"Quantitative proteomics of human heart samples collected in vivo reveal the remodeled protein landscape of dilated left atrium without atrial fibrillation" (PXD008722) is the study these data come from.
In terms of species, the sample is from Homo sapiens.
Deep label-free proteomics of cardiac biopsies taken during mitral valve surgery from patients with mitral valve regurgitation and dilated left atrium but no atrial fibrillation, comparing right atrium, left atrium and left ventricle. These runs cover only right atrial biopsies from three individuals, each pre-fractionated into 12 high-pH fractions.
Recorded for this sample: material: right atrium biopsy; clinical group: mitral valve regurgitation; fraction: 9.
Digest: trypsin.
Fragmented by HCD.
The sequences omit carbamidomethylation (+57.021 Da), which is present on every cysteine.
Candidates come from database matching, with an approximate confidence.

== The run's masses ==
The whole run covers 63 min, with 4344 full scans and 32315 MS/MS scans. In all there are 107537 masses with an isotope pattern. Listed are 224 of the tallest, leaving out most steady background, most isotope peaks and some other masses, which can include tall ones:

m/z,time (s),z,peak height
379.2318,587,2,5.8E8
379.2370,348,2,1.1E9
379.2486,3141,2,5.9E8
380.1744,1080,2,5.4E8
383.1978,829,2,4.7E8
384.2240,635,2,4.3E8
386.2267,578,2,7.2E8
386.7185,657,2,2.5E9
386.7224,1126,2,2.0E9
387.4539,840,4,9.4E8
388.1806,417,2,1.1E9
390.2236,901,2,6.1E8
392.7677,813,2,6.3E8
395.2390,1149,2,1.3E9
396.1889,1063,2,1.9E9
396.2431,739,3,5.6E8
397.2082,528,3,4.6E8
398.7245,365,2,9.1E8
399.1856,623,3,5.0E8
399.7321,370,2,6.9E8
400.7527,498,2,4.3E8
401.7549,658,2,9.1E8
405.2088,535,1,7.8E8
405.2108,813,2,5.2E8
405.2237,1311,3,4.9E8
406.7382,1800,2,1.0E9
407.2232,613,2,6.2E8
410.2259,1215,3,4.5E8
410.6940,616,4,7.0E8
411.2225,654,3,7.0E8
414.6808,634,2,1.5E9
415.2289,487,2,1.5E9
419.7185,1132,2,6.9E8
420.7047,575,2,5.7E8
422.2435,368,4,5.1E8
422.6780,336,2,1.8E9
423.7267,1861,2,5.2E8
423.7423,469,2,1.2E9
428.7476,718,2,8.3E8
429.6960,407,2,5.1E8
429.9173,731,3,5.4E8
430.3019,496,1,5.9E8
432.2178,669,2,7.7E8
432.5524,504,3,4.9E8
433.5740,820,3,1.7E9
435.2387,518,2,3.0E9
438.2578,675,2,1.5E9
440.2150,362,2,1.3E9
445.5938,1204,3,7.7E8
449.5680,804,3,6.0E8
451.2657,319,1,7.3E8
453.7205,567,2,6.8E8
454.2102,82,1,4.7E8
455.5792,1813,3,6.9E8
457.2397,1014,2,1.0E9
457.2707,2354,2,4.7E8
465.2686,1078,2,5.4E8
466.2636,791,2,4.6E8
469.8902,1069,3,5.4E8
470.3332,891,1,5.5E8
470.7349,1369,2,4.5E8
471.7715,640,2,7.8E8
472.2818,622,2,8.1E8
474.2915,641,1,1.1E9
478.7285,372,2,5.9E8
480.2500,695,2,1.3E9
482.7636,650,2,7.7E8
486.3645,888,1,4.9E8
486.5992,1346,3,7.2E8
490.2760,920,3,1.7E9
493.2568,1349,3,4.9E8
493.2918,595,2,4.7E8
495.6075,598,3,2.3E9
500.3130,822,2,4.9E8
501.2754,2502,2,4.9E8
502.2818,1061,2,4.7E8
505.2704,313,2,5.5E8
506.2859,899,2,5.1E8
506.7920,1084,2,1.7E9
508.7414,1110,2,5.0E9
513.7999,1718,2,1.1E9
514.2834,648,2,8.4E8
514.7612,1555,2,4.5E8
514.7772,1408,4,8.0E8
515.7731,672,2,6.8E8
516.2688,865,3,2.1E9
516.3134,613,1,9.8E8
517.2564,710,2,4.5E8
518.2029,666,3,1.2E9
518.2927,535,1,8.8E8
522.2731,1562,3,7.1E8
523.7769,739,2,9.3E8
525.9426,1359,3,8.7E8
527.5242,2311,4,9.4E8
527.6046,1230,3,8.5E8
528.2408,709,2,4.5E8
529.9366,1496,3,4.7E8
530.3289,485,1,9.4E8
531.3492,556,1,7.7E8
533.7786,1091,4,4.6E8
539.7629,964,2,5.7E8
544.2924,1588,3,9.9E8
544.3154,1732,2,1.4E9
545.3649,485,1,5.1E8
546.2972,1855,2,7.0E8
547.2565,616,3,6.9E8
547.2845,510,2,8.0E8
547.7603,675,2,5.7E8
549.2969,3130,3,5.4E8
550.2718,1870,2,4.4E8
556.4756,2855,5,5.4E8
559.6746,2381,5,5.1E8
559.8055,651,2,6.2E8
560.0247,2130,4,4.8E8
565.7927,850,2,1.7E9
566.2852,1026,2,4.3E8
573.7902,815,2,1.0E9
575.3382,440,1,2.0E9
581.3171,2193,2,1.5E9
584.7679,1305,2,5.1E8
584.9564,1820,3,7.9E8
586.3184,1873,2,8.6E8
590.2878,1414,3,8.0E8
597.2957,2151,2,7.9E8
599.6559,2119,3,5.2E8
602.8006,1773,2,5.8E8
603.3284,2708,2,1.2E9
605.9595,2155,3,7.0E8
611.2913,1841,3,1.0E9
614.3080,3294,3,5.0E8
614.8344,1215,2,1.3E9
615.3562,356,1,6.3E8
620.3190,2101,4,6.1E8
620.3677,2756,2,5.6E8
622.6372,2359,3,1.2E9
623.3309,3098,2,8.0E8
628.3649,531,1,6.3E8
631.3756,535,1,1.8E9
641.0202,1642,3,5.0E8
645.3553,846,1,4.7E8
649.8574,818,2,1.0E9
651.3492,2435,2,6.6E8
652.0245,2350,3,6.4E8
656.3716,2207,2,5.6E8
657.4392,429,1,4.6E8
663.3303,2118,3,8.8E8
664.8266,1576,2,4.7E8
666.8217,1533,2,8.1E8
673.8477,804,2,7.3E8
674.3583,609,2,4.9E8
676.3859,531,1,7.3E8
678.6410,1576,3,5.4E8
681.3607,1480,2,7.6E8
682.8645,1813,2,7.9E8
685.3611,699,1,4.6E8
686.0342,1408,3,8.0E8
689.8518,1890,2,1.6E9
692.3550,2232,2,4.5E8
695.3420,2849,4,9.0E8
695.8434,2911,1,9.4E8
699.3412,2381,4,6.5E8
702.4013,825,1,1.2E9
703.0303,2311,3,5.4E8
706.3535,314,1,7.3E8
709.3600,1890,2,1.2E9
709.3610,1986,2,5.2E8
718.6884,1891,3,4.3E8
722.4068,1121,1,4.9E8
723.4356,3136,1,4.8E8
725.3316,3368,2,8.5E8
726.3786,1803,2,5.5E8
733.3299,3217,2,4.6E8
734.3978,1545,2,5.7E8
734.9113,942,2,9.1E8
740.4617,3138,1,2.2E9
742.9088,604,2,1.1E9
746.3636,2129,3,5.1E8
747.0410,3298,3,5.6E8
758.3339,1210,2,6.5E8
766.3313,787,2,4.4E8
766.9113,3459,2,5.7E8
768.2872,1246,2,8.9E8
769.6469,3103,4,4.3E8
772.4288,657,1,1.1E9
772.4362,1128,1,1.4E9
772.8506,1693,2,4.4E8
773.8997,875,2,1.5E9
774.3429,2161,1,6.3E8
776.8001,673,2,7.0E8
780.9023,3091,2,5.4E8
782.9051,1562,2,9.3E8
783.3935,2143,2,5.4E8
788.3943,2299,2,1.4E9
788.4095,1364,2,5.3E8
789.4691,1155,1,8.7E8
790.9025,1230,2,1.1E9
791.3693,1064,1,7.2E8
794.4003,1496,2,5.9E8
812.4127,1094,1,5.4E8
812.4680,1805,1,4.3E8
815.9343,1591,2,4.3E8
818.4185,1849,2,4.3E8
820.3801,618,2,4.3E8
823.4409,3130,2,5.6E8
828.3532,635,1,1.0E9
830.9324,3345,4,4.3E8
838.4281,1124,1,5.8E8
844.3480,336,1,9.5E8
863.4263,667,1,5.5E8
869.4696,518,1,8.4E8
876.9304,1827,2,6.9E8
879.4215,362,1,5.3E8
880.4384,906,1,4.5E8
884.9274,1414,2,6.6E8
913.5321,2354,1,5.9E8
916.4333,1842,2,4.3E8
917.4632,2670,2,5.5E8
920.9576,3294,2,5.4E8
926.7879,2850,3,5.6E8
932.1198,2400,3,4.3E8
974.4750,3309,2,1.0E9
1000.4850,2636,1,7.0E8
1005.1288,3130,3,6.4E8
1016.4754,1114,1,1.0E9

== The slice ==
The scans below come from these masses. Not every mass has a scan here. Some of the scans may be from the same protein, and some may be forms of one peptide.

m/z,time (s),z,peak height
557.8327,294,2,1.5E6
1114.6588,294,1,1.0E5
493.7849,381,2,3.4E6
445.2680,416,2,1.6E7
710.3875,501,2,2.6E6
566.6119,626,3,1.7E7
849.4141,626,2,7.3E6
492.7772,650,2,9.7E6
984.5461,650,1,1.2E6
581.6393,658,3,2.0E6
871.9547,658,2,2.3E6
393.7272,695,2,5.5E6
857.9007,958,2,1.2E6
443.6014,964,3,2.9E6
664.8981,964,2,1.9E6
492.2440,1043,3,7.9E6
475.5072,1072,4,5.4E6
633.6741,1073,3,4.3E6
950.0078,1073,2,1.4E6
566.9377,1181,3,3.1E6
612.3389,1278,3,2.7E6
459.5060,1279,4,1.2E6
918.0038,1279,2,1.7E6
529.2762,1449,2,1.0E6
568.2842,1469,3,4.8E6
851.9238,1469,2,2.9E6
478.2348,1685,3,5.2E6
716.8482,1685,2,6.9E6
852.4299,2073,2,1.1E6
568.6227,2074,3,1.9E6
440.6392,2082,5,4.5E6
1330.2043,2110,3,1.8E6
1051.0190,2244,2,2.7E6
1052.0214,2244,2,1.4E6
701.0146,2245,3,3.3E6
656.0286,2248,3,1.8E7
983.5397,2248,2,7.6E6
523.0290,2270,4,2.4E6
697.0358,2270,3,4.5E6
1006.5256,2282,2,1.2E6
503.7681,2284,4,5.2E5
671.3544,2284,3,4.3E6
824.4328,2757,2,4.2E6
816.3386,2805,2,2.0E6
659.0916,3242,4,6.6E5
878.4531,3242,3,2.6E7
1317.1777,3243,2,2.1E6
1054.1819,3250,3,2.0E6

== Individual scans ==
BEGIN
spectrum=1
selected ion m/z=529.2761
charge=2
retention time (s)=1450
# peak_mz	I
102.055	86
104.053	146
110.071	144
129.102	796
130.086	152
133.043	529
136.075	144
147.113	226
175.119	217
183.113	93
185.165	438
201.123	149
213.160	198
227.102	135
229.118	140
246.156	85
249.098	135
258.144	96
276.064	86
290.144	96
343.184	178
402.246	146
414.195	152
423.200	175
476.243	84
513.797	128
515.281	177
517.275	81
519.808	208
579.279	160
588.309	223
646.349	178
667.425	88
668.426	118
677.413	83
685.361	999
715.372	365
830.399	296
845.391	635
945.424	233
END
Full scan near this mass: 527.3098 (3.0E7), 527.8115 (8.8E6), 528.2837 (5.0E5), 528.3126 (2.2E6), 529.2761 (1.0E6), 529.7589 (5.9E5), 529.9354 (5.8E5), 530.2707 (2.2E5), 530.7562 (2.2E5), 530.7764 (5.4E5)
Putative peptide: LVCPADNLR (0.99)
Fragment ions: y1 +R (175.119), y3 +NL (402.246), y4 +D (517.275), y5 +A (588.309), y6 +P (685.361), y6++ (343.184), y7 +C (845.391), y7++ (423.200), b2 +LV (213.160), y7-H2O++ (414.195), a2 (185.165), imm C(cam) (133.043)

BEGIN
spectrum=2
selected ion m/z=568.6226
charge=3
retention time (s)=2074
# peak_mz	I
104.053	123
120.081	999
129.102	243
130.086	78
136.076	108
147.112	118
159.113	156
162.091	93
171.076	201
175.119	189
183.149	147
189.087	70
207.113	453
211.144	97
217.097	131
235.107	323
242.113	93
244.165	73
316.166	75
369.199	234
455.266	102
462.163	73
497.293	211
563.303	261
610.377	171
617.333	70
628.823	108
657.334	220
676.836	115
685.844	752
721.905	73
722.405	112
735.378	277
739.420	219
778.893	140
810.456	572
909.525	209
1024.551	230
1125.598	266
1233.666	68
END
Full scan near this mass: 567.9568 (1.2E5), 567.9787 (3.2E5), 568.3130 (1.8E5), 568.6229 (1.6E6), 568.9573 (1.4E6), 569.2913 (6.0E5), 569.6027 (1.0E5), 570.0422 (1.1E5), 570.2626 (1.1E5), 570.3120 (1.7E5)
Putative peptide: FSVGGMTDVAEIKGHR (0.99)
Fragment ions: y1 +R (175.119), y3 +GH (369.199), y4 +K (497.293), y5 +I (610.377), y6 +E (739.420), y7 +A (810.456), y8 +V (909.525), y8++ (455.266), y9 +D (1024.551), y10 +T (1125.598), y10++ (563.303), y11++ +M (628.823), y12++ +G (657.334), y13++ +G (685.844), y14++ +V (735.378), y15++ +S (778.893), b2 +FS (235.107), y13-H2O++ (676.836), b2-H2O (217.097), b3-H2O (316.166), a2 (207.113), imm M (104.053), imm F (120.081)

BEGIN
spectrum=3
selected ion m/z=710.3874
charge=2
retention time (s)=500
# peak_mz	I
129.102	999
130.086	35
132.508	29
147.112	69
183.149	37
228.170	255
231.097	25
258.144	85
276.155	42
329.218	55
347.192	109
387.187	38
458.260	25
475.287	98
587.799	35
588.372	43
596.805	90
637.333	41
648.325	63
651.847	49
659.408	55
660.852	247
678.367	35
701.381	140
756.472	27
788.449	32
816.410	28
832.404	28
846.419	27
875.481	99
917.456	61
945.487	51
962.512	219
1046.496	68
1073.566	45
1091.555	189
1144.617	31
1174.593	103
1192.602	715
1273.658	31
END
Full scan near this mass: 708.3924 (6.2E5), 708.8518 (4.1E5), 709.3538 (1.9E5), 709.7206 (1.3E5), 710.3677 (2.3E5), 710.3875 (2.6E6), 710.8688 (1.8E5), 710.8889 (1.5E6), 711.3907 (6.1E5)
Putative peptide: VKTESSEALKAEK (0.99)
Fragment ions: y1 +K (147.112), y2 +E (276.155), y3 +A (347.192), y4 +K (475.287), y5 +L (588.372), y6 +A (659.408), y7 +E (788.449), y8 +S (875.481), y9 +S (962.512), y10 +E (1091.555), y11 +T (1192.602), y11++ (596.805), y12++ +K (660.852), b2 +VK (228.170), b3 +T (329.218), b4 +E (458.260), b8 (832.404), b9 +L (945.487), b11 +KA (1144.617), b12 +E (1273.658), b12++ (637.333), y1-H2O (129.102), y1-NH3 (130.086), y2-H2O (258.144), y11-H2O (1174.593), y11-H2O++ (587.799), y12-H2O++ (651.847), p-H2O++ (701.381), internal TE (231.097)

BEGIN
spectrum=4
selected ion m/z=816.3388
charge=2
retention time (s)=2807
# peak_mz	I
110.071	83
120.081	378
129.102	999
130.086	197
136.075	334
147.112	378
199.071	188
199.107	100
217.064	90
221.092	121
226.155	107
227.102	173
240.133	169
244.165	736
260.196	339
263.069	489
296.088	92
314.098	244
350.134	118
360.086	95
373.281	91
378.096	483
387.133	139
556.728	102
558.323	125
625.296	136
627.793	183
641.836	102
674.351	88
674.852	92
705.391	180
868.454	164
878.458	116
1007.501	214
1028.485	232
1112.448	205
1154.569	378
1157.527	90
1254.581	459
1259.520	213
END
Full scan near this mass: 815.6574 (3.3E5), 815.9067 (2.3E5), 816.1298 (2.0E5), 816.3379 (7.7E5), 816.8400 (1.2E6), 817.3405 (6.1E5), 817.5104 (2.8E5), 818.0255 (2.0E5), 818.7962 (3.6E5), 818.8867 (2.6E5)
Putative peptide: M[Oxidation]DDPECYFNSLPK (0.99)
Fragment ions: y1 +K (147.112), y2 +P (244.165), y5 +NSL (558.323), y6 +F (705.391), y7 +Y (868.454), y8 +C (1028.485), y9 +E (1157.527), y10 +P (1254.581), y10++ (627.793), b2 +M[Oxidation]D (263.069), b3 +D (378.096), y1-H2O (129.102), y1-NH3 (130.086), y2-H2O (226.155), b2-CH4SO (199.071), b3-CH4SO (314.098), b3-H2O (360.086), internal PE-CO (199.107), internal PE (227.102), internal PEC (387.133), imm F (120.081), imm Y (136.075)

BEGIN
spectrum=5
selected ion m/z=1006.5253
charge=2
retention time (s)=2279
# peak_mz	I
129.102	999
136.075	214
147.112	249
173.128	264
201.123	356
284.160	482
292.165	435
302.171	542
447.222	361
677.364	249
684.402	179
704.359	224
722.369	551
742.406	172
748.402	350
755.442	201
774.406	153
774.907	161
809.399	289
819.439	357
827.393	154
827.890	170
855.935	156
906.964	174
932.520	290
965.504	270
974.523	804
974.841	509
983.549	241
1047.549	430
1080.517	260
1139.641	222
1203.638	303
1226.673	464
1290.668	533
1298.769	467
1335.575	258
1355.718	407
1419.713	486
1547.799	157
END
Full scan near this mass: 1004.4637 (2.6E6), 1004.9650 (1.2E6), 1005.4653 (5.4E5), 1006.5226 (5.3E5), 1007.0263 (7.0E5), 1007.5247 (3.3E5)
Putative peptide: SLTYKESGVDIAAGNM[Oxidation]LVK (0.99)
Fragment ions: y1 +K (147.112), y6 (677.364), y7 +A (748.402), y8 +A (819.439), y9 +I (932.520), y10 +D (1047.549), y12 +GV (1203.638), y13 +S (1290.668), y14 +E (1419.713), y15 +K (1547.799), y15++ (774.406), y16++ +Y (855.935), b2 +SL (201.123), b3 +T (302.171), b6 +YKE (722.369), b7 +S (809.399), b10 +GVD (1080.517), b16++ (827.393), y1-H2O (129.102), y7-CH4SO (684.402), y8-CH4SO (755.442), y10-CH4SO (983.549), y12-CH4SO (1139.641), y13-CH4SO (1226.673), y14-CH4SO (1355.718), y15-CH4SO++ (742.406), b3-H2O (284.160), b4-H2O (447.222), b6-H2O (704.359), a2 (173.128), p-CH4SO++ (974.523), internal YK (292.165), imm Y (136.075), y15++ M+1 (774.907), b16++ M+1 (827.890)

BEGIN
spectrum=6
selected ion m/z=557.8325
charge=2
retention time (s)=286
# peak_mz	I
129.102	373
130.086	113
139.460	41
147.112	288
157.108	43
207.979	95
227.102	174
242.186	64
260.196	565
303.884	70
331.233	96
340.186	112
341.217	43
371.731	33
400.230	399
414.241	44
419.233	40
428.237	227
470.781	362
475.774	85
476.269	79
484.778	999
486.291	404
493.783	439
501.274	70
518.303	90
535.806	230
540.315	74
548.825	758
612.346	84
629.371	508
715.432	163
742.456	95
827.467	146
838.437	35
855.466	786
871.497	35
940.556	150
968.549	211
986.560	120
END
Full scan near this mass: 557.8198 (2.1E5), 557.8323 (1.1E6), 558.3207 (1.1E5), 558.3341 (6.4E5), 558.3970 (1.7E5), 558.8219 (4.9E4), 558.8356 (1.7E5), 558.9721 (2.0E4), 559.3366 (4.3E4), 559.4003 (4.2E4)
Putative peptide: RKDTKPELK (0.99)
Fragment ions: y1 +K (147.112), y2 +L (260.196), y4 +PE (486.291), y6 +TK (715.432), b3 +RKD (400.230), b4 +T (501.274), b5 +K (629.371), b7 +PE (855.466), b7++ (428.237), b8 +L (968.549), b8++ (484.778), y1-H2O (129.102), y1-NH3 (130.086), y2-H2O (242.186), b5-NH3 (612.346), b7-NH3 (838.437), b7-H2O++ (419.233), b8-H2O++ (475.774), b8-NH3++ (476.269), a7 (827.467), a8 (940.556), p-H2O++ (548.825), internal PE (227.102), internal PEL (340.186)

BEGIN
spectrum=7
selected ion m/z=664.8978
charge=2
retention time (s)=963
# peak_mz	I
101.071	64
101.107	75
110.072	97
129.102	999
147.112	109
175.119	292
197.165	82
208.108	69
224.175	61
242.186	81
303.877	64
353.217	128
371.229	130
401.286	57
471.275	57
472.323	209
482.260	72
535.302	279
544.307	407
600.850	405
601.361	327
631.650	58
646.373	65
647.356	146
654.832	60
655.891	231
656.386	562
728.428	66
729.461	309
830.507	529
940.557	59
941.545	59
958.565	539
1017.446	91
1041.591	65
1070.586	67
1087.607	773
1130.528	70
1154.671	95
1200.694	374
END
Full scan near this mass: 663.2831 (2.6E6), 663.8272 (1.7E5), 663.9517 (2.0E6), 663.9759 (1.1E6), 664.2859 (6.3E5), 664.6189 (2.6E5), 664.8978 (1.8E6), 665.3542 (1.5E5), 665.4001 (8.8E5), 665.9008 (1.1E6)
Putative peptide: KLEQTKEALLR (0.99)
Fragment ions: y1 +R (175.119), y3 +LL (401.286), y4 +A (472.323), y5 +E (601.361), y6 +K (729.461), y7 +T (830.507), y8 +Q (958.565), y9 +E (1087.607), y9++ (544.307), y10 +L (1200.694), y10++ (600.850), b2 +KL (242.186), b3 +E (371.229), b6 +QTK (728.428), b9 +EAL (1041.591), b10 +L (1154.671), y8-H2O (940.557), y8-NH3 (941.545), y8-NH3++ (471.275), y9-NH3 (1070.586), y9-H2O++ (535.302), b2-H2O (224.175), b3-H2O (353.217), b4-NH3 (482.260), a1 (101.107), p-H2O++ (655.891), p-NH3++ (656.386), imm Q (101.071)

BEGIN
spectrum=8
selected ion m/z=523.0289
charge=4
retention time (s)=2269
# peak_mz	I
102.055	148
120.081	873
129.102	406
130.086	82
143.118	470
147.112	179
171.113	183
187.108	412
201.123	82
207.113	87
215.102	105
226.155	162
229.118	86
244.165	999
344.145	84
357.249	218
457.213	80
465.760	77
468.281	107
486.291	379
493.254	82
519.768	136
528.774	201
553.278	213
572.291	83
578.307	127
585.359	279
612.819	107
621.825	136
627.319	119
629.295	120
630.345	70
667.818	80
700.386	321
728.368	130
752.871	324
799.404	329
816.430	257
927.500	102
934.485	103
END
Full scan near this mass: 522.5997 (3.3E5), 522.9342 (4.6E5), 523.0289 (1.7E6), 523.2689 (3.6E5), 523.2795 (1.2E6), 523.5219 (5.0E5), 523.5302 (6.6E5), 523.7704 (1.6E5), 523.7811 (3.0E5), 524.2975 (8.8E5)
Putative peptide: AVNRADTAKEVSFDVELPK (0.99)
Fragment ions: y1 +K (147.112), y2 +P (244.165), y3 +L (357.249), y4 +E (486.291), y5 +V (585.359), y6 +D (700.386), y8 +SF (934.485), b2 +AV (171.113), b6 (627.319), b7 +T (728.368), b8 +A (799.404), b9 +K (927.500), b10++ +E (528.774), b11++ +V (578.307), b12++ +S (621.825), b14++ +FD (752.871), y1-H2O (129.102), y1-NH3 (130.086), y2-H2O (226.155), y4-H2O (468.281), b10-H2O++ (519.768), b12-H2O++ (612.819), a2 (143.118), internal VS (187.108), internal EV-CO (201.123), internal DV (215.102), internal EV (229.118), internal DVE (344.145), internal NRAD (457.213), imm E (102.055), imm F (120.081)

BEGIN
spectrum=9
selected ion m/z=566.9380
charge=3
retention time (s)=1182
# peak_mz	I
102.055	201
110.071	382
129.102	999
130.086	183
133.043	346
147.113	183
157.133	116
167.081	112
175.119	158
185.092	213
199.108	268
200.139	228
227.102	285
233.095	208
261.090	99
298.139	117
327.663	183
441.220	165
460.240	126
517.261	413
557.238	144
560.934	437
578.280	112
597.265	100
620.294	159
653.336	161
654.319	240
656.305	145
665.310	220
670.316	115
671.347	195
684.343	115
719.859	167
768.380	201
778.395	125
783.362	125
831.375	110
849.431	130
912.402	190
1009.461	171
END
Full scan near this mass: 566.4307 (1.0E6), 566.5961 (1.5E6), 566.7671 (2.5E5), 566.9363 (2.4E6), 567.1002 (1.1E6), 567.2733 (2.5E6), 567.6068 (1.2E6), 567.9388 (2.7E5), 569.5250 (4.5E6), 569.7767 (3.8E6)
Putative peptide: EMAKDVIEEHGPSEK (0.99)
Fragment ions: y1 +K (147.113), y4 +PSE (460.240), y5 +G (517.261), y6 +H (654.319), y6++ (327.663), y7 +E (783.362), y8 +E (912.402), y12++ (684.343), y13++ +A (719.859), b2 +EM (261.090), y1-H2O (129.102), y1-NH3 (130.086), b5-H2O (557.238), b6-H2O (656.305), a1 (102.055), a2 (233.095), p-H2O+++ (560.934), internal PS-H2O (167.081), internal PS (185.092), internal AK (200.139), imm H (110.071)

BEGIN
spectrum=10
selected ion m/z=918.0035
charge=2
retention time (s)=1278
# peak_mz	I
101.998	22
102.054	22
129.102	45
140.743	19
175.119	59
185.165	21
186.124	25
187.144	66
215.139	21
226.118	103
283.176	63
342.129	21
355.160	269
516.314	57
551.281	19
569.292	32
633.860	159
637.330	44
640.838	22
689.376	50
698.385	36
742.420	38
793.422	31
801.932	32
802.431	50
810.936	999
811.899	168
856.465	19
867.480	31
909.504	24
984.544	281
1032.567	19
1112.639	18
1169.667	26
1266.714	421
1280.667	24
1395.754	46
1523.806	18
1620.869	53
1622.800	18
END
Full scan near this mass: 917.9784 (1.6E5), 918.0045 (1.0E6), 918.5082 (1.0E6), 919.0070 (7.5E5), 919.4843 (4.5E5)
Putative peptide: TLPQEPGKPQKDEVLR (0.99)
Fragment ions: y1 +R (175.119), y4 +EVL (516.314), y8 (984.544), y9 +K (1112.639), y10 +G (1169.667), y11 +P (1266.714), y11++ (633.860), y12 +E (1395.754), y12++ (698.385), y13 +Q (1523.806), y14 +P (1620.869), y14++ (810.936), y15++ +L (867.480), b2 +TL (215.139), b5 +PQE (569.292), y12-H2O++ (689.376), y14-H2O++ (801.932), y14-NH3++ (802.431), b5-H2O (551.281), a2 (187.144), internal GK (186.124), internal PQ (226.118), internal PGK (283.176), internal PQE (355.160), internal PQEPGK (637.330), imm E (102.054)

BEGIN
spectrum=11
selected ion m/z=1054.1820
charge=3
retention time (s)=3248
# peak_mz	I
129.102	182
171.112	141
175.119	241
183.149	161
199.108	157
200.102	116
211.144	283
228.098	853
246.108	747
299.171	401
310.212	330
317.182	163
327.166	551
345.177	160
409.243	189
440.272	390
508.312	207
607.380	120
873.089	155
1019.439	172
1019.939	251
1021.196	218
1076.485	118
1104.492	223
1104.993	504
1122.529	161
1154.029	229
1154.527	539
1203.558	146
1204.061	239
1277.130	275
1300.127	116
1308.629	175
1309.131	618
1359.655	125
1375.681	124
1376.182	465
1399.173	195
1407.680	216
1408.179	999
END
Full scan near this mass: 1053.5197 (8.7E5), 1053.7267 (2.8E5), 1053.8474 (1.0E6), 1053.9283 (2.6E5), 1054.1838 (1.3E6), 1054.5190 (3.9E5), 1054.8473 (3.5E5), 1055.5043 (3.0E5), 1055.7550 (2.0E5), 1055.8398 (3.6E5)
Putative peptide: SGTVPTPLVVGLGAACEVAQQEM[Oxidation]EYDHKR at M+2 (0.90)
Fragment ions: y1 +R (175.119), y3 +HK (440.272), y17++ (1019.439), y19++ +GL (1104.492), y20++ +V (1154.029), y21++ +V (1203.558), y23++ +PL (1308.629), y25++ +PT (1407.680), b3 +SGT (246.108), b4 +V (345.177), y23-NH3++ (1300.127), y25-CH4SO++ (1375.681), y25-NH3++ (1399.173), b3-H2O (228.098), b4-H2O (327.166), a4 (317.182), internal GAA (200.102), internal VAQ (299.171), internal PLV (310.212), internal PTPL (409.243), internal PTPLV (508.312), internal PTPLVV (607.380), y17++ M+1 (1019.939), y19++ M+1 (1104.993), y20++ M+1 (1154.527), y21++ M+1 (1204.061), y23++ M+1 (1309.131), y25-CH4SO++ M+1 (1376.182), y25++ M+1 (1408.179)

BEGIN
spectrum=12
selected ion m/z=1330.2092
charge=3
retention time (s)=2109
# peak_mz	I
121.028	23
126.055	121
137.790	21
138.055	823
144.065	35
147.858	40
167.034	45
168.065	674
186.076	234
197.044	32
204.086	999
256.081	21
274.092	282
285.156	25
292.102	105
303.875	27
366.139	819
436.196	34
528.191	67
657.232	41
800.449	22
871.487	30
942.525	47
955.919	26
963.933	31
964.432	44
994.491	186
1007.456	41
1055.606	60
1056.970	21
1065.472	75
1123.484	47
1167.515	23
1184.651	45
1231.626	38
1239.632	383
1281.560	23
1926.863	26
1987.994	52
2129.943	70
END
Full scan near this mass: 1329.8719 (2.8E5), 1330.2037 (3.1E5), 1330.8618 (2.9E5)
Putative peptide: GQVYLQCGTPCN[Glycan:HexNAc4Hex5Fuc1NeuAc1]LTCR at M+2 (0.90)
Fragment ions: y3 +TCR (436.196), b3 +GQV (285.156), b9 (1007.456), HexNAc fragment (138.055), HexNAc fragment (144.065), HexNAc-2H2O (168.065), HexNAc-H2O (186.076), HexNAc (204.086), NeuAc-H2O (274.092), NeuAc (292.102), HexHexNAc (366.139), Hex2HexNAc (528.191), HexHexNAcNeuAc (657.232), Y0++ (963.933), Y1++ (1065.472), Y0 (1926.863), Y1 (2129.943), Y0++ M+1 (964.432)

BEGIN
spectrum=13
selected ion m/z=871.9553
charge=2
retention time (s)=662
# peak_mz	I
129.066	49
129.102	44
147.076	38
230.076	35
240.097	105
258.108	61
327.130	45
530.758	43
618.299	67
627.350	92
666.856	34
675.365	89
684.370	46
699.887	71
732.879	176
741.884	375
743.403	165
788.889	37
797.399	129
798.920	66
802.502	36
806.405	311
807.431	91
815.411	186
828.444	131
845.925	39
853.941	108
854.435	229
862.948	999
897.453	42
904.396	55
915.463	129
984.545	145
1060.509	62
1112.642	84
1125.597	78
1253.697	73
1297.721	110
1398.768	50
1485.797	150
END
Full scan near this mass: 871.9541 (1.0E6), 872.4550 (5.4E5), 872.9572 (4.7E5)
Putative peptide: EQSTGQKRPLKNDEL (0.99)
Fragment ions: y7 (828.444), y8 +R (984.545), y9 +K (1112.642), y11 +GQ (1297.721), y12 +T (1398.768), y12++ (699.887), y13 +S (1485.797), y13++ (743.403), y14++ +Q (807.431), b2 +EQ (258.108), b8 (915.463), b10 +PL (1125.597), b11 +K (1253.697), b11++ (627.350), b12++ +N (684.370), b13++ +D (741.884), b14++ +E (806.405), y14-NH3++ (798.920), b2-H2O (240.097), b3-H2O (327.130), b8-H2O (897.453), b12-H2O++ (675.365), b13-H2O++ (732.879), b14-H2O++ (797.399), p-H2O++ (862.948), internal ND (230.076)

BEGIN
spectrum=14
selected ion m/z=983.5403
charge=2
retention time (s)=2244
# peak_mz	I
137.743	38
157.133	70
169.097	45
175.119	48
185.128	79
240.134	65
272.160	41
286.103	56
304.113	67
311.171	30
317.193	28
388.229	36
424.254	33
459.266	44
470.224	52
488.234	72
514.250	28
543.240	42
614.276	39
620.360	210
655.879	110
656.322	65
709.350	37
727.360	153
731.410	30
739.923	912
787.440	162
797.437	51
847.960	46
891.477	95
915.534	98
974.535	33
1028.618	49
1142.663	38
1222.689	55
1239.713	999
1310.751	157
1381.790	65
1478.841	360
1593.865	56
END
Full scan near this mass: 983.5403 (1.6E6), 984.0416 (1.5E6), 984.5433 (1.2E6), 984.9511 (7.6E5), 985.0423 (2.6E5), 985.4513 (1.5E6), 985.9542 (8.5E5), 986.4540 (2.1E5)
Putative peptide: ALSTDPAAPNLKSQLAAAAR (0.99)
Fragment ions: y1 +R (175.119), y3 +AA (317.193), y4 +A (388.229), y5 +A (459.266), y8 +SQL (787.440), y9 +K (915.534), y10 +L (1028.618), y11 +N (1142.663), y12 +P (1239.713), y12++ (620.360), y13 +A (1310.751), y13++ (655.879), y14 +A (1381.790), y15 +P (1478.841), y15++ (739.923), y16 +D (1593.865), y16++ (797.437), y17++ +T (847.960), y18++ +S (891.477), b2 +AL (185.128), b3 +S (272.160), b5 +TD (488.234), b7 +PA (656.322), b8 +A (727.360), y12-NH3 (1222.689), y15-NH3++ (731.410), b5-H2O (470.224), b8-H2O (709.350), a2 (157.133), p-H2O++ (974.535), internal PA (169.097), internal PAA (240.134), internal STD-H2O (286.103), internal STD (304.113)

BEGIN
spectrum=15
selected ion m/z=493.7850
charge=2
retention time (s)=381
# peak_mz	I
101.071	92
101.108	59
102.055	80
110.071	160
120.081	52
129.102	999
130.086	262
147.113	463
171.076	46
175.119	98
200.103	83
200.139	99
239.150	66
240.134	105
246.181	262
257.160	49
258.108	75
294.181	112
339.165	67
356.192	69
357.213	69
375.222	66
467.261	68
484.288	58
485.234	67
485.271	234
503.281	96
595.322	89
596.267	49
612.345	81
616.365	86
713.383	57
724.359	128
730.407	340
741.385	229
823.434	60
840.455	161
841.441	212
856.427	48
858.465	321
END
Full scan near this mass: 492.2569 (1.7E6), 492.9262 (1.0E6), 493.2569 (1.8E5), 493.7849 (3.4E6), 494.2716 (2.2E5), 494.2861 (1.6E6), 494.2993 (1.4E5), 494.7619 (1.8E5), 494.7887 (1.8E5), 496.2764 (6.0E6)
Putative peptide: NLQKQEVK (0.45) or NLQKQVEK (0.30)
The order of two neighbouring residues is in doubt.
Fragment ions for the leading candidate: y1 +K (147.113), y2 +V (246.181), y3 +E (375.222), y4 +Q (503.281), b3 +NLQ (356.192), b4 +K (484.288), b5 +Q (612.345), b6 +E (741.385), b7 +V (840.455), y1-H2O (129.102), y1-NH3 (130.086), y3-H2O (357.213), b3-NH3 (339.165), b4-NH3 (467.261), b5-NH3 (595.322), b6-NH3 (724.359), b7-NH3 (823.434), a2 (200.139), p-NH3++ (485.271), internal QK (257.160), internal QE (258.108), imm Q (101.071), imm K (101.108), imm E (102.055)

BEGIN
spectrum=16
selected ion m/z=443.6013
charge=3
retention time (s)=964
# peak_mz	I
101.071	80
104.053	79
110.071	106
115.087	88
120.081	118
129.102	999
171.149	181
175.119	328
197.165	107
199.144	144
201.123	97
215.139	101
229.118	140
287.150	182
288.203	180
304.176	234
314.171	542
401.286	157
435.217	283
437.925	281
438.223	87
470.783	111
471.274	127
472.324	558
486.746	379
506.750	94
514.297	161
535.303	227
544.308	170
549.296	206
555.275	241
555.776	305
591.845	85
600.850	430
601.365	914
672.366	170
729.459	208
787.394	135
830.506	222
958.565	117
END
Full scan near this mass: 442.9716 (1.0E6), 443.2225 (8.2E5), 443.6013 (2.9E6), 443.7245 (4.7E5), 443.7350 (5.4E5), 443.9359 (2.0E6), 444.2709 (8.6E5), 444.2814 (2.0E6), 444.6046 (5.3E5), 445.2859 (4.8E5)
Same neutral mass as scan 7, at another charge and at about the same time. Recurring here: scan 7's y3, y4, y5, y6, y7, y8, y9++ and y10++.
Putative peptide: KLEQTKEALLR (0.99)
Fragment ions: y1 +R (175.119), y2 +L (288.203), y3 +L (401.286), y4 +A (472.324), y5 +E (601.365), y6 +K (729.459), y7 +T (830.506), y8 +Q (958.565), y9++ +E (544.308), y10++ +L (600.850), y8-H2O++ (470.783), y8-NH3++ (471.274), y9-H2O++ (535.303), y10-H2O++ (591.845), p-NH3+++ (437.925), internal EAL (314.171), imm Q (101.071)

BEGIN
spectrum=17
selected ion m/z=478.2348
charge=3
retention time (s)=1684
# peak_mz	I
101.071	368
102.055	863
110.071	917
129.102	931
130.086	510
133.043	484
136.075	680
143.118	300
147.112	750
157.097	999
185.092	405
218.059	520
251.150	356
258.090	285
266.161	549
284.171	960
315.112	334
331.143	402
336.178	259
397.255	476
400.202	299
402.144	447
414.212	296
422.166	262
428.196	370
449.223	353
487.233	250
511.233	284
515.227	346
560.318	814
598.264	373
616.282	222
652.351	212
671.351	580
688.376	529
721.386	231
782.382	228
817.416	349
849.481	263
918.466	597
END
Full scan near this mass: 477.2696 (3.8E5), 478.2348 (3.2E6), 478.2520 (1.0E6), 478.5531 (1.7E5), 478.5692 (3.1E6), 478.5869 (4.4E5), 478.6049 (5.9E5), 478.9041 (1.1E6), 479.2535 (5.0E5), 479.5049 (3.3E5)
Putative peptide: SPCGLTEQYLHK (0.95)
Fragment ions: y1 +K (147.112), y2 +H (284.171), y3 +L (397.255), y4 +Y (560.318), y5 +Q (688.376), y6 +E (817.416), y7 +T (918.466), y11+++ (449.223), b2 +SP (185.092), b4 +CG (402.144), b5 +L (515.227), y1-H2O (129.102), y1-NH3 (130.086), y2-H2O (266.161), y5-NH3 (671.351), y5-NH3++ (336.178), b6-H2O (598.264), a2 (157.097), a5 (487.233), internal CG (218.059), internal LH (251.150), internal PC (258.090), internal PCG (315.112), internal CGL (331.143), internal YLH (414.212), internal PCGL (428.196), imm Q (101.071), imm E (102.055), imm H (110.071), imm C(cam) (133.043), imm Y (136.075)

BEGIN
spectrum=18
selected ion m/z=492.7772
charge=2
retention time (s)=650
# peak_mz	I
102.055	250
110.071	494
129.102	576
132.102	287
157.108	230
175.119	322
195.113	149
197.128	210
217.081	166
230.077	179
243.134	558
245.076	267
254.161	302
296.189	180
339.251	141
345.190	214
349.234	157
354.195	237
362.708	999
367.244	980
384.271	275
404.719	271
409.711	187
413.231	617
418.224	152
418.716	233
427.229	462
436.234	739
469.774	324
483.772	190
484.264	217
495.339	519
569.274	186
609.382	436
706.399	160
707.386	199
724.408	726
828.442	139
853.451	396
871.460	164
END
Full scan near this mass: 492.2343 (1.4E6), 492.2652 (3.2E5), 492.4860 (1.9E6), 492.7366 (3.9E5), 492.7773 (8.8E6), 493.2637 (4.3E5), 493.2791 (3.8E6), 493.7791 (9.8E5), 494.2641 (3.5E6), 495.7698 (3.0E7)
Compared with scan 13, this peptide measures about 758.36 Da lighter. The peaks in common include that scan's y7. Moved by the same mass, divided by the ion's charge: that scan's b10 to 367.244 (b3 here), b11 to 495.339 (b4 here), b13++ to 362.708 (b6++ here), b14++ to 427.229 (b7++ here).
Putative peptide: RPLKNDEL (0.99)
Fragment ions: y1 +L (132.102), y7 (828.442), b2 +RP (254.161), b3 +L (367.244), b4 +K (495.339), b5 +N (609.382), b6 +D (724.408), b6++ (362.708), b7 +E (853.451), b7++ (427.229), y2-H2O (243.134), b3-H2O (349.234), b5-H2O++ (296.189), b6-H2O (706.399), b6-NH3 (707.386), b6-NH3++ (354.195), b7-H2O++ (418.224), b7-NH3++ (418.716), a3 (339.251), p-H2O++ (483.772), p-NH3++ (484.264), internal DE-CO (217.081), internal ND (230.077), internal DE (245.076), imm E (102.055)

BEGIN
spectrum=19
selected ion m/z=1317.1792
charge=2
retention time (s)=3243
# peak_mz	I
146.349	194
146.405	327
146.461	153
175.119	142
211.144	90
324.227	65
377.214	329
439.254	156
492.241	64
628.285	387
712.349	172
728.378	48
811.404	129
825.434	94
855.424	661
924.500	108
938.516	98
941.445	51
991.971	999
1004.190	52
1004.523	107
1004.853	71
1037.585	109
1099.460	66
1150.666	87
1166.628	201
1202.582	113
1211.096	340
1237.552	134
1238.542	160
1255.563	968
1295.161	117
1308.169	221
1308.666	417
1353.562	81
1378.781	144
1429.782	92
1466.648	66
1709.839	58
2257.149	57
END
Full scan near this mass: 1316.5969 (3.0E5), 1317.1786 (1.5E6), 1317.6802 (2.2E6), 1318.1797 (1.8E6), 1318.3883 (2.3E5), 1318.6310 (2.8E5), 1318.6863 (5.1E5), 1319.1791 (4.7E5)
Putative peptide: LVPLLDTGDIIIDGGNSEYRDTTR (0.90)
Fragment ions: y1 +R (175.119), y3 +TT (377.214), y4 +D (492.241), y6 +YR (811.404), y11 (1255.563), y15 (1709.839), y15++ (855.424), y17++ +GD (941.445), y18++ +T (991.971), y22++ (1211.096), b9 (924.500), b10 +I (1037.585), b11 +I (1150.666), b13 +ID (1378.781), y11-H2O (1237.552), y11-NH3 (1238.542), y12-NH3 (1353.562), y13-NH3 (1466.648), y22-NH3++ (1202.582), p-H2O++ (1308.169), p-NH3++ (1308.666), internal PL (211.144), internal PLL (324.227), internal PLLD (439.254)

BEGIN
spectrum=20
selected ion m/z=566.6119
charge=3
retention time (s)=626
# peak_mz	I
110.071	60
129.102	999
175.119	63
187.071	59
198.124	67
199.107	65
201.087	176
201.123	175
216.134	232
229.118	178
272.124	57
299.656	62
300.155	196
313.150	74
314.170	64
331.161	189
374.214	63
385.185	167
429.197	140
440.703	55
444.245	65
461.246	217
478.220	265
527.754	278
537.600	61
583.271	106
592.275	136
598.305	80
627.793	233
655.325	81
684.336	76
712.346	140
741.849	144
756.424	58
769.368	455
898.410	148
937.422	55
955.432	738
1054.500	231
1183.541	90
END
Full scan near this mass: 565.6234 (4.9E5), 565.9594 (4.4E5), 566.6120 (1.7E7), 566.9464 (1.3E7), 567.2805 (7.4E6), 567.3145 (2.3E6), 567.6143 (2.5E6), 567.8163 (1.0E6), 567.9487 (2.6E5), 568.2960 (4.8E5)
Putative peptide: SKDLAEVGEGGGHSQAR (0.99)
Fragment ions: y1 +R (175.119), y3 +QA (374.214), y4 +S (461.246), y5 +H (598.305), y5++ (299.656), y6 +G (655.325), y7 +G (712.346), y8 +G (769.368), y8++ (385.185), y9 +E (898.410), y10 +G (955.432), y10++ (478.220), y11 +V (1054.500), y11++ (527.754), y12 +E (1183.541), y12++ (592.275), y13++ +A (627.793), y14++ +L (684.336), y15++ +D (741.849), y16+++ +K (537.600), b2 +SK (216.134), b3 +D (331.161), b4 +L (444.245), y9-H2O++ (440.703), y10-H2O (937.422), y12-H2O++ (583.271), b2-H2O (198.124), b2-NH3 (199.107), b3-H2O (313.150), internal GE (187.071), internal AE (201.087), internal DL-CO (201.123), internal DL (229.118), internal DLA (300.155), internal LAE (314.170), internal DLAE (429.197), imm H (110.071)

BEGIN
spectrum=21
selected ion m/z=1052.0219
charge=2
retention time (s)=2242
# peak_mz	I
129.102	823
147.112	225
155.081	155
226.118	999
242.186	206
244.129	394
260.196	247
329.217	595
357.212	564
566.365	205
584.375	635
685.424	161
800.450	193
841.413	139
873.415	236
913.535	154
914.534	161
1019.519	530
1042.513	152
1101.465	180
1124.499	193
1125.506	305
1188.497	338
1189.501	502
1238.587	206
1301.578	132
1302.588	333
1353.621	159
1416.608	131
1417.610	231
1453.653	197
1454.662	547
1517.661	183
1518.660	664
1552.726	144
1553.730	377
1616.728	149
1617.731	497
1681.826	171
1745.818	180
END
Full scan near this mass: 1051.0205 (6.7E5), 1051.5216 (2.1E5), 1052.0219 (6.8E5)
Putative peptide: ATAIKVTDISGGCGAM[Oxidation]YEIK at M+2 (0.99)
Fragment ions: y1 +K (147.112), y2 +I (260.196), y10 (1101.465), y11 +S (1188.497), y12 +I (1301.578), y13 +D (1416.608), y14 +T (1517.661), y15 +V (1616.728), b3 +ATA (244.129), b4 +I (357.212), b6 +KV (584.375), b7 +T (685.424), b8 +D (800.450), b9 +I (913.535), y1-H2O (129.102), y2-H2O (242.186), y11-CH4SO (1124.499), y14-CH4SO (1453.653), y15-CH4SO (1552.726), b2-H2O (155.081), b3-H2O (226.118), b6-H2O (566.365), a4 (329.217), b9 M+1 (914.534), y11-CH4SO M+1 (1125.506), y11 M+1 (1189.501), y12 M+1 (1302.588), y13 M+1 (1417.610), y14-CH4SO M+1 (1454.662), y14 M+1 (1518.660), y15-CH4SO M+1 (1553.730), y15 M+1 (1617.731)

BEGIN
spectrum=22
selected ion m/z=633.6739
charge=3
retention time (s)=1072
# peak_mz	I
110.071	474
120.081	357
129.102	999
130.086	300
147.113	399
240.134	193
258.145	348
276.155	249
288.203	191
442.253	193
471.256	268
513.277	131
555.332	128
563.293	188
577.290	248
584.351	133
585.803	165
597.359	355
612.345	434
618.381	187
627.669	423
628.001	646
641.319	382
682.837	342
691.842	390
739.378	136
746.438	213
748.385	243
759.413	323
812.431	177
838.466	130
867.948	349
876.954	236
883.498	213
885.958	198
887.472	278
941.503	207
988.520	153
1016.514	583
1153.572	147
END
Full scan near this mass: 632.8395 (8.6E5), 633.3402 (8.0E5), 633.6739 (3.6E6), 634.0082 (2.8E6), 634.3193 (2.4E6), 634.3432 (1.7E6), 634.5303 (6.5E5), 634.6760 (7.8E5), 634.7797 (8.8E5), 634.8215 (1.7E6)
Putative peptide: LRENVFQEHQTLKEK (0.99)
Fragment ions: y1 +K (147.113), y2 +E (276.155), y5 +TLK (618.381), y6 +Q (746.438), y7 +H (883.498), y7++ (442.253), b4 (513.277), b5 +V (612.345), b6 +F (759.413), b7 +Q (887.472), b8 +E (1016.514), b9 +H (1153.572), b9++ (577.290), b10++ +Q (641.319), b11++ +T (691.842), b12++ +L (748.385), b13++ +K (812.431), b14++ +E (876.954), y1-H2O (129.102), y1-NH3 (130.086), y2-H2O (258.145), b11-H2O++ (682.837), b12-H2O++ (739.378), b14-H2O++ (867.948), a5 (584.351), a8 (988.520), p-H2O+++ (627.669), p-NH3+++ (628.001), imm H (110.071), imm F (120.081)

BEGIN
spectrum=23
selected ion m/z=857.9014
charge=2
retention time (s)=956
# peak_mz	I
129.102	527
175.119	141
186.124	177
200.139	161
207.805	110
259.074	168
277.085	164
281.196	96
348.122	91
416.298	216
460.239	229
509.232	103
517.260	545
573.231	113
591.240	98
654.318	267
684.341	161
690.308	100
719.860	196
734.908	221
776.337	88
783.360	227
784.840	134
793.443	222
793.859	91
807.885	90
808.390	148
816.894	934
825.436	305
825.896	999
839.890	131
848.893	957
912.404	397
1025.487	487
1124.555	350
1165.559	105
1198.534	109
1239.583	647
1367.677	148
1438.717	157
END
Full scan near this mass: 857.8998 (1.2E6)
Against scan 9, this peptide measures about 16.00 Da heavier. The peaks in common include that scan's y4, y5, y6, y7, y8, y12++ and y13++. Shifted by that mass: that scan's b2 to 277.085.
Putative peptide: EM[Oxidation]AKDVIEEHGPSEK (0.99)
Fragment ions: y4 (460.239), y5 +G (517.260), y6 +H (654.318), y7 +E (783.360), y8 +E (912.404), y9 +I (1025.487), y10 +V (1124.555), y11 +D (1239.583), y12 +K (1367.677), y12++ (684.341), y13 +A (1438.717), y13++ (719.860), b2 +EM[Oxidation] (277.085), b3 +A (348.122), b5 +KD (591.240), b6 +V (690.308), b10 (1198.534), b14++ (784.840), y1-H2O (129.102), b2-H2O (259.074), b5-H2O (573.231), b14-NH3++ (776.337), p-CH4SO++ (825.896), p-H2O++ (848.893), internal AK (200.139), internal IEEH (509.232)

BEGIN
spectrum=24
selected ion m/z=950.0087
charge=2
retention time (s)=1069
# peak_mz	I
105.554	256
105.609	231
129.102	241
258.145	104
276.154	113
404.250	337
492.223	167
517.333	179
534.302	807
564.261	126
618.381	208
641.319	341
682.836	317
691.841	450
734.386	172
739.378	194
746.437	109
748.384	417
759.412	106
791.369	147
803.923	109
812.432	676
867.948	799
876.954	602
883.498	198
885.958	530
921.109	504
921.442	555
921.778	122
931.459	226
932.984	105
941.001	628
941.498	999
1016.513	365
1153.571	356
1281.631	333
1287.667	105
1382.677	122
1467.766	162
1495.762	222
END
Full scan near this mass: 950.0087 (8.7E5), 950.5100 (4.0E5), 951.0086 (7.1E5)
Same neutral mass as scan 22, in a different charge state and at about the same time. Shared peaks include that scan's b11++, b12++, b13++, b14++, y2, y5, y6 and y7.
Putative peptide: LRENVFQEHQTLKEK (0.99)
Fragment ions: y2 +EK (276.154), y3 +K (404.250), y4 +L (517.333), y5 +T (618.381), y6 +Q (746.437), y7 +H (883.498), y10 +FQE (1287.667), b6 (759.412), b8 +QE (1016.513), b9 +H (1153.571), b10 +Q (1281.631), b10++ (641.319), b11 +T (1382.677), b11++ (691.841), b12 +L (1495.762), b12++ (748.384), b13++ +K (812.432), b14++ +E (876.954), y1-H2O (129.102), y2-H2O (258.145), b11-H2O++ (682.836), b12-H2O++ (739.378), b13-NH3++ (803.923), b14-H2O++ (867.948), a12 (1467.766), p-H2O++ (941.001), p-NH3++ (941.498)

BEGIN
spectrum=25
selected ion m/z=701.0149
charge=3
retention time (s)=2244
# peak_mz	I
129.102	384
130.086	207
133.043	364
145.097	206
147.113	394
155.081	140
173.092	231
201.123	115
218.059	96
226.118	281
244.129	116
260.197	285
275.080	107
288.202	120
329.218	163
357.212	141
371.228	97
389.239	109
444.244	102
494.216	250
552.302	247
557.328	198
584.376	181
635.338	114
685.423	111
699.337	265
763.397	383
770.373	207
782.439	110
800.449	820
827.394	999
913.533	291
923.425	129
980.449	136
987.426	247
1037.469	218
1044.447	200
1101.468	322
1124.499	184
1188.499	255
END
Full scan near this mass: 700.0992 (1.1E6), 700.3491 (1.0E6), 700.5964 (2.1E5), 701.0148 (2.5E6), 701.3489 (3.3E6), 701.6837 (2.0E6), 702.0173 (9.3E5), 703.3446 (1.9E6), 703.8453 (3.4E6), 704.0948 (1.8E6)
Putative peptide: ATAIKVTDISGGCGAM[Oxidation]YEIK (0.99)
Fragment ions: y1 +K (147.113), y2 +I (260.197), y3 +E (389.239), y4 +Y (552.302), y5 +M[Oxidation] (699.337), y6 +A (770.373), y7 +G (827.394), y8 +C (987.426), y8++ (494.216), y9 +G (1044.447), y10 +G (1101.468), y11 +S (1188.499), b2 +AT (173.092), b3 +A (244.129), b4 +I (357.212), b6 +KV (584.376), b7 +T (685.423), b8 +D (800.449), b9 +I (913.533), y1-H2O (129.102), y1-NH3 (130.086), y3-H2O (371.228), y5-CH4SO (635.338), y7-CH4SO (763.397), y8-CH4SO (923.425), y9-CH4SO (980.449), y10-CH4SO (1037.469), y11-CH4SO (1124.499), b2-H2O (155.081), b3-H2O (226.118), b8-H2O (782.439), a2 (145.097), a4 (329.218), internal VT (201.123), internal GC (218.059), internal GGC (275.080), internal KVTD (444.244), imm C(cam) (133.043)

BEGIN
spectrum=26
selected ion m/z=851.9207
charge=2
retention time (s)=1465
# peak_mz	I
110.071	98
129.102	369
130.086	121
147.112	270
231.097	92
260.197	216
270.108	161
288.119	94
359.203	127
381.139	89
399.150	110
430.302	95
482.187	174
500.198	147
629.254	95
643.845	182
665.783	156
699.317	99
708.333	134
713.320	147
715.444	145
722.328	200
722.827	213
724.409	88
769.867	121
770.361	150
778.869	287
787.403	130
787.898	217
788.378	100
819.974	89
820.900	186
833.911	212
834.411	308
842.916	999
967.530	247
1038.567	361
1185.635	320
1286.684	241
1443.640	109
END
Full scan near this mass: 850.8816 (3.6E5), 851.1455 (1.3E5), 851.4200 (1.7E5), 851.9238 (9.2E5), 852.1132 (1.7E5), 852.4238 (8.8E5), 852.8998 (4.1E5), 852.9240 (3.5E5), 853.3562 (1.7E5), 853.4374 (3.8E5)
Putative peptide: EGTETFADHREGILK (0.99)
Fragment ions: y1 +K (147.112), y2 +L (260.197), y4 +GI (430.302), y6 +RE (715.444), y8 +DH (967.530), y9 +A (1038.567), y10 +F (1185.635), y11 +T (1286.684), y11++ (643.845), y14++ +GTE (787.403), b3 +EGT (288.119), b12++ (665.783), b13 +I (1443.640), b13++ (722.328), b14++ +L (778.869), y1-H2O (129.102), y1-NH3 (130.086), b3-H2O (270.108), b4-H2O (399.150), b5-H2O (500.198), b13-H2O++ (713.320), b14-H2O++ (769.867), b14-NH3++ (770.361), p-H2O++ (842.916), internal TE (231.097), imm H (110.071), b13++ M+1 (722.827), y14++ M+1 (787.898)

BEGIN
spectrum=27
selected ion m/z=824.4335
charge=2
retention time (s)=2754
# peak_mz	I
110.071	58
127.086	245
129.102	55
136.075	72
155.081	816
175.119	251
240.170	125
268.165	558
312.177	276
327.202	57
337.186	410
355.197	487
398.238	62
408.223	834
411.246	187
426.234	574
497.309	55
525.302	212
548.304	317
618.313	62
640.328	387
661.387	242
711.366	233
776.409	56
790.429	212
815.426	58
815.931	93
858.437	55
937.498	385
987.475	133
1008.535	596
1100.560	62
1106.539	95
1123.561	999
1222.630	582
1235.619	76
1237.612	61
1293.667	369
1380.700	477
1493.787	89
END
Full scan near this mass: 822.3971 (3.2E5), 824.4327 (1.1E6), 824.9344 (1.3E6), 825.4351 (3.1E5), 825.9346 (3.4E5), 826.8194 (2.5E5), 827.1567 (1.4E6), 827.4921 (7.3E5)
Putative peptide: TGVAPVDFAENMKLR (0.35) or TGVAPDVFAENMKLR (0.30)
The order of two neighbouring residues is in doubt.
Fragment ions for the leading candidate: y1 +R (175.119), y5 (661.387), y6 +E (790.429), y8 +FA (1008.535), y9 +D (1123.561), y10 +V (1222.630), b5 (426.234), b6 +V (525.302), b7 +D (640.328), b9 +FA (858.437), b10 +E (987.475), y9-NH3 (1106.539), b5-H2O (408.223), a5 (398.238), a6 (497.309), p-H2O++ (815.426), p-NH3++ (815.931), internal VAP (268.165)

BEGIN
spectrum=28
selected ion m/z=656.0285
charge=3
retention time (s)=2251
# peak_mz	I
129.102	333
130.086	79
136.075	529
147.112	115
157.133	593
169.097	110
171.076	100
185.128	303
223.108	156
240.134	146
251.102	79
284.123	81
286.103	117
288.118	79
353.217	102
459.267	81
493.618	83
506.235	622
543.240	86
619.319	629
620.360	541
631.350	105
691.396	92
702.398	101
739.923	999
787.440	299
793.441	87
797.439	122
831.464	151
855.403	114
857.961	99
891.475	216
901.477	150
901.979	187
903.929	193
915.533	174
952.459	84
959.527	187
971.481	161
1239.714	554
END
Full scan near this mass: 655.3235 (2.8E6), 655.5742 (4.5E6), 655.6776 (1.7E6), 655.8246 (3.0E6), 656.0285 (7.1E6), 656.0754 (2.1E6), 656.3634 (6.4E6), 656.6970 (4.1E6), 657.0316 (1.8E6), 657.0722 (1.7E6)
The same neutral mass as scan 14, at another charge and at about the same time. The peaks in common include that scan's y5, y8, y9, y12, y12++, y15++, y16++ and y18++.
Putative peptide: ALSTDPAAPNLKSQLAAAAR (0.90)
Fragment ions: y5 (459.267), y8 +SQL (787.440), y9 +K (915.533), y12 +PNL (1239.714), y12++ (620.360), y14++ +AA (691.396), y15++ +P (739.923), y16++ +D (797.439), y18++ +ST (891.475), b2 +AL (185.128), a2 (157.133), internal PA (169.097), internal PAA (240.134), internal DPA (284.123)

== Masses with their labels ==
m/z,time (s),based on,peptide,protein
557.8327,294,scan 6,RKDTKPELK,MAP1A
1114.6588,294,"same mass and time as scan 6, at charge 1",RKDTKPELK,MAP1A
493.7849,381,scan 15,NLQKQEVK (only a guess),-
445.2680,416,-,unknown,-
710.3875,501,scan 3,VKTESSEALKAEK,MAP1A
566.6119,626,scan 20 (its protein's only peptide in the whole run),SKDLAEVGEGGGHSQAR,TNKS1BP1 (rests on one peptide)
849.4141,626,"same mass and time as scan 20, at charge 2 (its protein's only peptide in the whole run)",SKDLAEVGEGGGHSQAR,TNKS1BP1 (rests on one peptide)
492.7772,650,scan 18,RPLKNDEL,HYOU1
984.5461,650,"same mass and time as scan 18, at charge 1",RPLKNDEL,HYOU1
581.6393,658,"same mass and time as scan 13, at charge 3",EQSTGQKRPLKNDEL,HYOU1
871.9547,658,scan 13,EQSTGQKRPLKNDEL,HYOU1
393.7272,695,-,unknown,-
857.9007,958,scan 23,EM[Oxidation]AKDVIEEHGPSEK,FXR1
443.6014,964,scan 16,KLEQTKEALLR,ITIH3
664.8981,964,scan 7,KLEQTKEALLR,ITIH3
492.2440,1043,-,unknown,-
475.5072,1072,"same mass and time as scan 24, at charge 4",LRENVFQEHQTLKEK,CTTN
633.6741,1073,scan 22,LRENVFQEHQTLKEK,CTTN
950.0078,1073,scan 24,LRENVFQEHQTLKEK,CTTN
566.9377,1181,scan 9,EMAKDVIEEHGPSEK,FXR1
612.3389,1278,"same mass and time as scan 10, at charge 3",TLPQEPGKPQKDEVLR,MAP1A
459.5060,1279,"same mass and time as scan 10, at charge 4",TLPQEPGKPQKDEVLR,MAP1A
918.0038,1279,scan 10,TLPQEPGKPQKDEVLR,MAP1A
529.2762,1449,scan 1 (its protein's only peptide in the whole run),LVCPADNLR,VWF (rests on one peptide)
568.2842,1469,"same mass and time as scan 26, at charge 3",EGTETFADHREGILK,TLN1
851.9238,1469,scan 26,EGTETFADHREGILK,TLN1
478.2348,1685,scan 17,SPCGLTEQYLHK,MAP1A
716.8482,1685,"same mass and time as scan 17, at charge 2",SPCGLTEQYLHK,MAP1A
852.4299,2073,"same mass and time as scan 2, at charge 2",FSVGGMTDVAEIKGHR,LONP1
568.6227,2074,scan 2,FSVGGMTDVAEIKGHR,LONP1
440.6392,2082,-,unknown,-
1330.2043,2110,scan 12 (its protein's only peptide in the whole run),GQVYLQCGTPCN[Glycan:HexNAc4Hex5Fuc1NeuAc1]LTCR at M+2,VWF (rests on one peptide)
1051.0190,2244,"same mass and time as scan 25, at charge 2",ATAIKVTDISGGCGAM[Oxidation]YEIK,BOLA3
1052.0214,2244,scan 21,ATAIKVTDISGGCGAM[Oxidation]YEIK at M+2,BOLA3
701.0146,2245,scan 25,ATAIKVTDISGGCGAM[Oxidation]YEIK,BOLA3
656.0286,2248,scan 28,ALSTDPAAPNLKSQLAAAAR,TLN1
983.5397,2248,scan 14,ALSTDPAAPNLKSQLAAAAR,TLN1
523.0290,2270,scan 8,AVNRADTAKEVSFDVELPK,ITIH3
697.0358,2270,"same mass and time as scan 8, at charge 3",AVNRADTAKEVSFDVELPK,ITIH3
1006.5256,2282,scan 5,SLTYKESGVDIAAGNM[Oxidation]LVK,GART
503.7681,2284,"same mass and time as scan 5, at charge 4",SLTYKESGVDIAAGNM[Oxidation]LVK,GART
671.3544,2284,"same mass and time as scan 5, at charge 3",SLTYKESGVDIAAGNM[Oxidation]LVK,GART
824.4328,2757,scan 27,TGVAPVDFAENMKLR (only a guess),-
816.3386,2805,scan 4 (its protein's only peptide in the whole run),M[Oxidation]DDPECYFNSLPK,KYAT3 (rests on one peptide)
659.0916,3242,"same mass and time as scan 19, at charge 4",LVPLLDTGDIIIDGGNSEYRDTTR,PGD
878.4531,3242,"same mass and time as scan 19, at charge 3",LVPLLDTGDIIIDGGNSEYRDTTR,PGD
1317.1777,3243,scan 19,LVPLLDTGDIIIDGGNSEYRDTTR,PGD
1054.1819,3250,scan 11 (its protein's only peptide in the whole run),SGTVPTPLVVGLGAACEVAQQEM[Oxidation]EYDHKR at M+2,NFS1 (rests on one peptide)

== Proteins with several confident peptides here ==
- Scans 1 and 12: 2 peptides of von Willebrand factor (VWF, P04275). These scans cover residues 655-670 and 774-782 of its 2813 residues.
- Scans 3, 6, 10 and 17: 4 peptides of Microtubule-associated protein 1A (MAP1A, P78559). These scans cover residues 380-392, 449-457, 1124-1139 and 1172-1183 of its 2803 residues.
- Scans 7, 8 and 16: 2 peptides of Inter-alpha-trypsin inhibitor heavy chain H3 (ITIH3, Q06033). These scans cover residues 67-85 and 299-309 of its 890 residues.
- Scans 13 and 18: 2 peptides of Hypoxia up-regulated protein 1 (HYOU1, Q9Y4L1). These scans cover residues 985-999 of its 999 residues.
- Scans 14, 26 and 28: 2 peptides of Talin-1 (TLN1, Q9Y490). These scans cover residues 1321-1340 and 2007-2021 of its 2541 residues.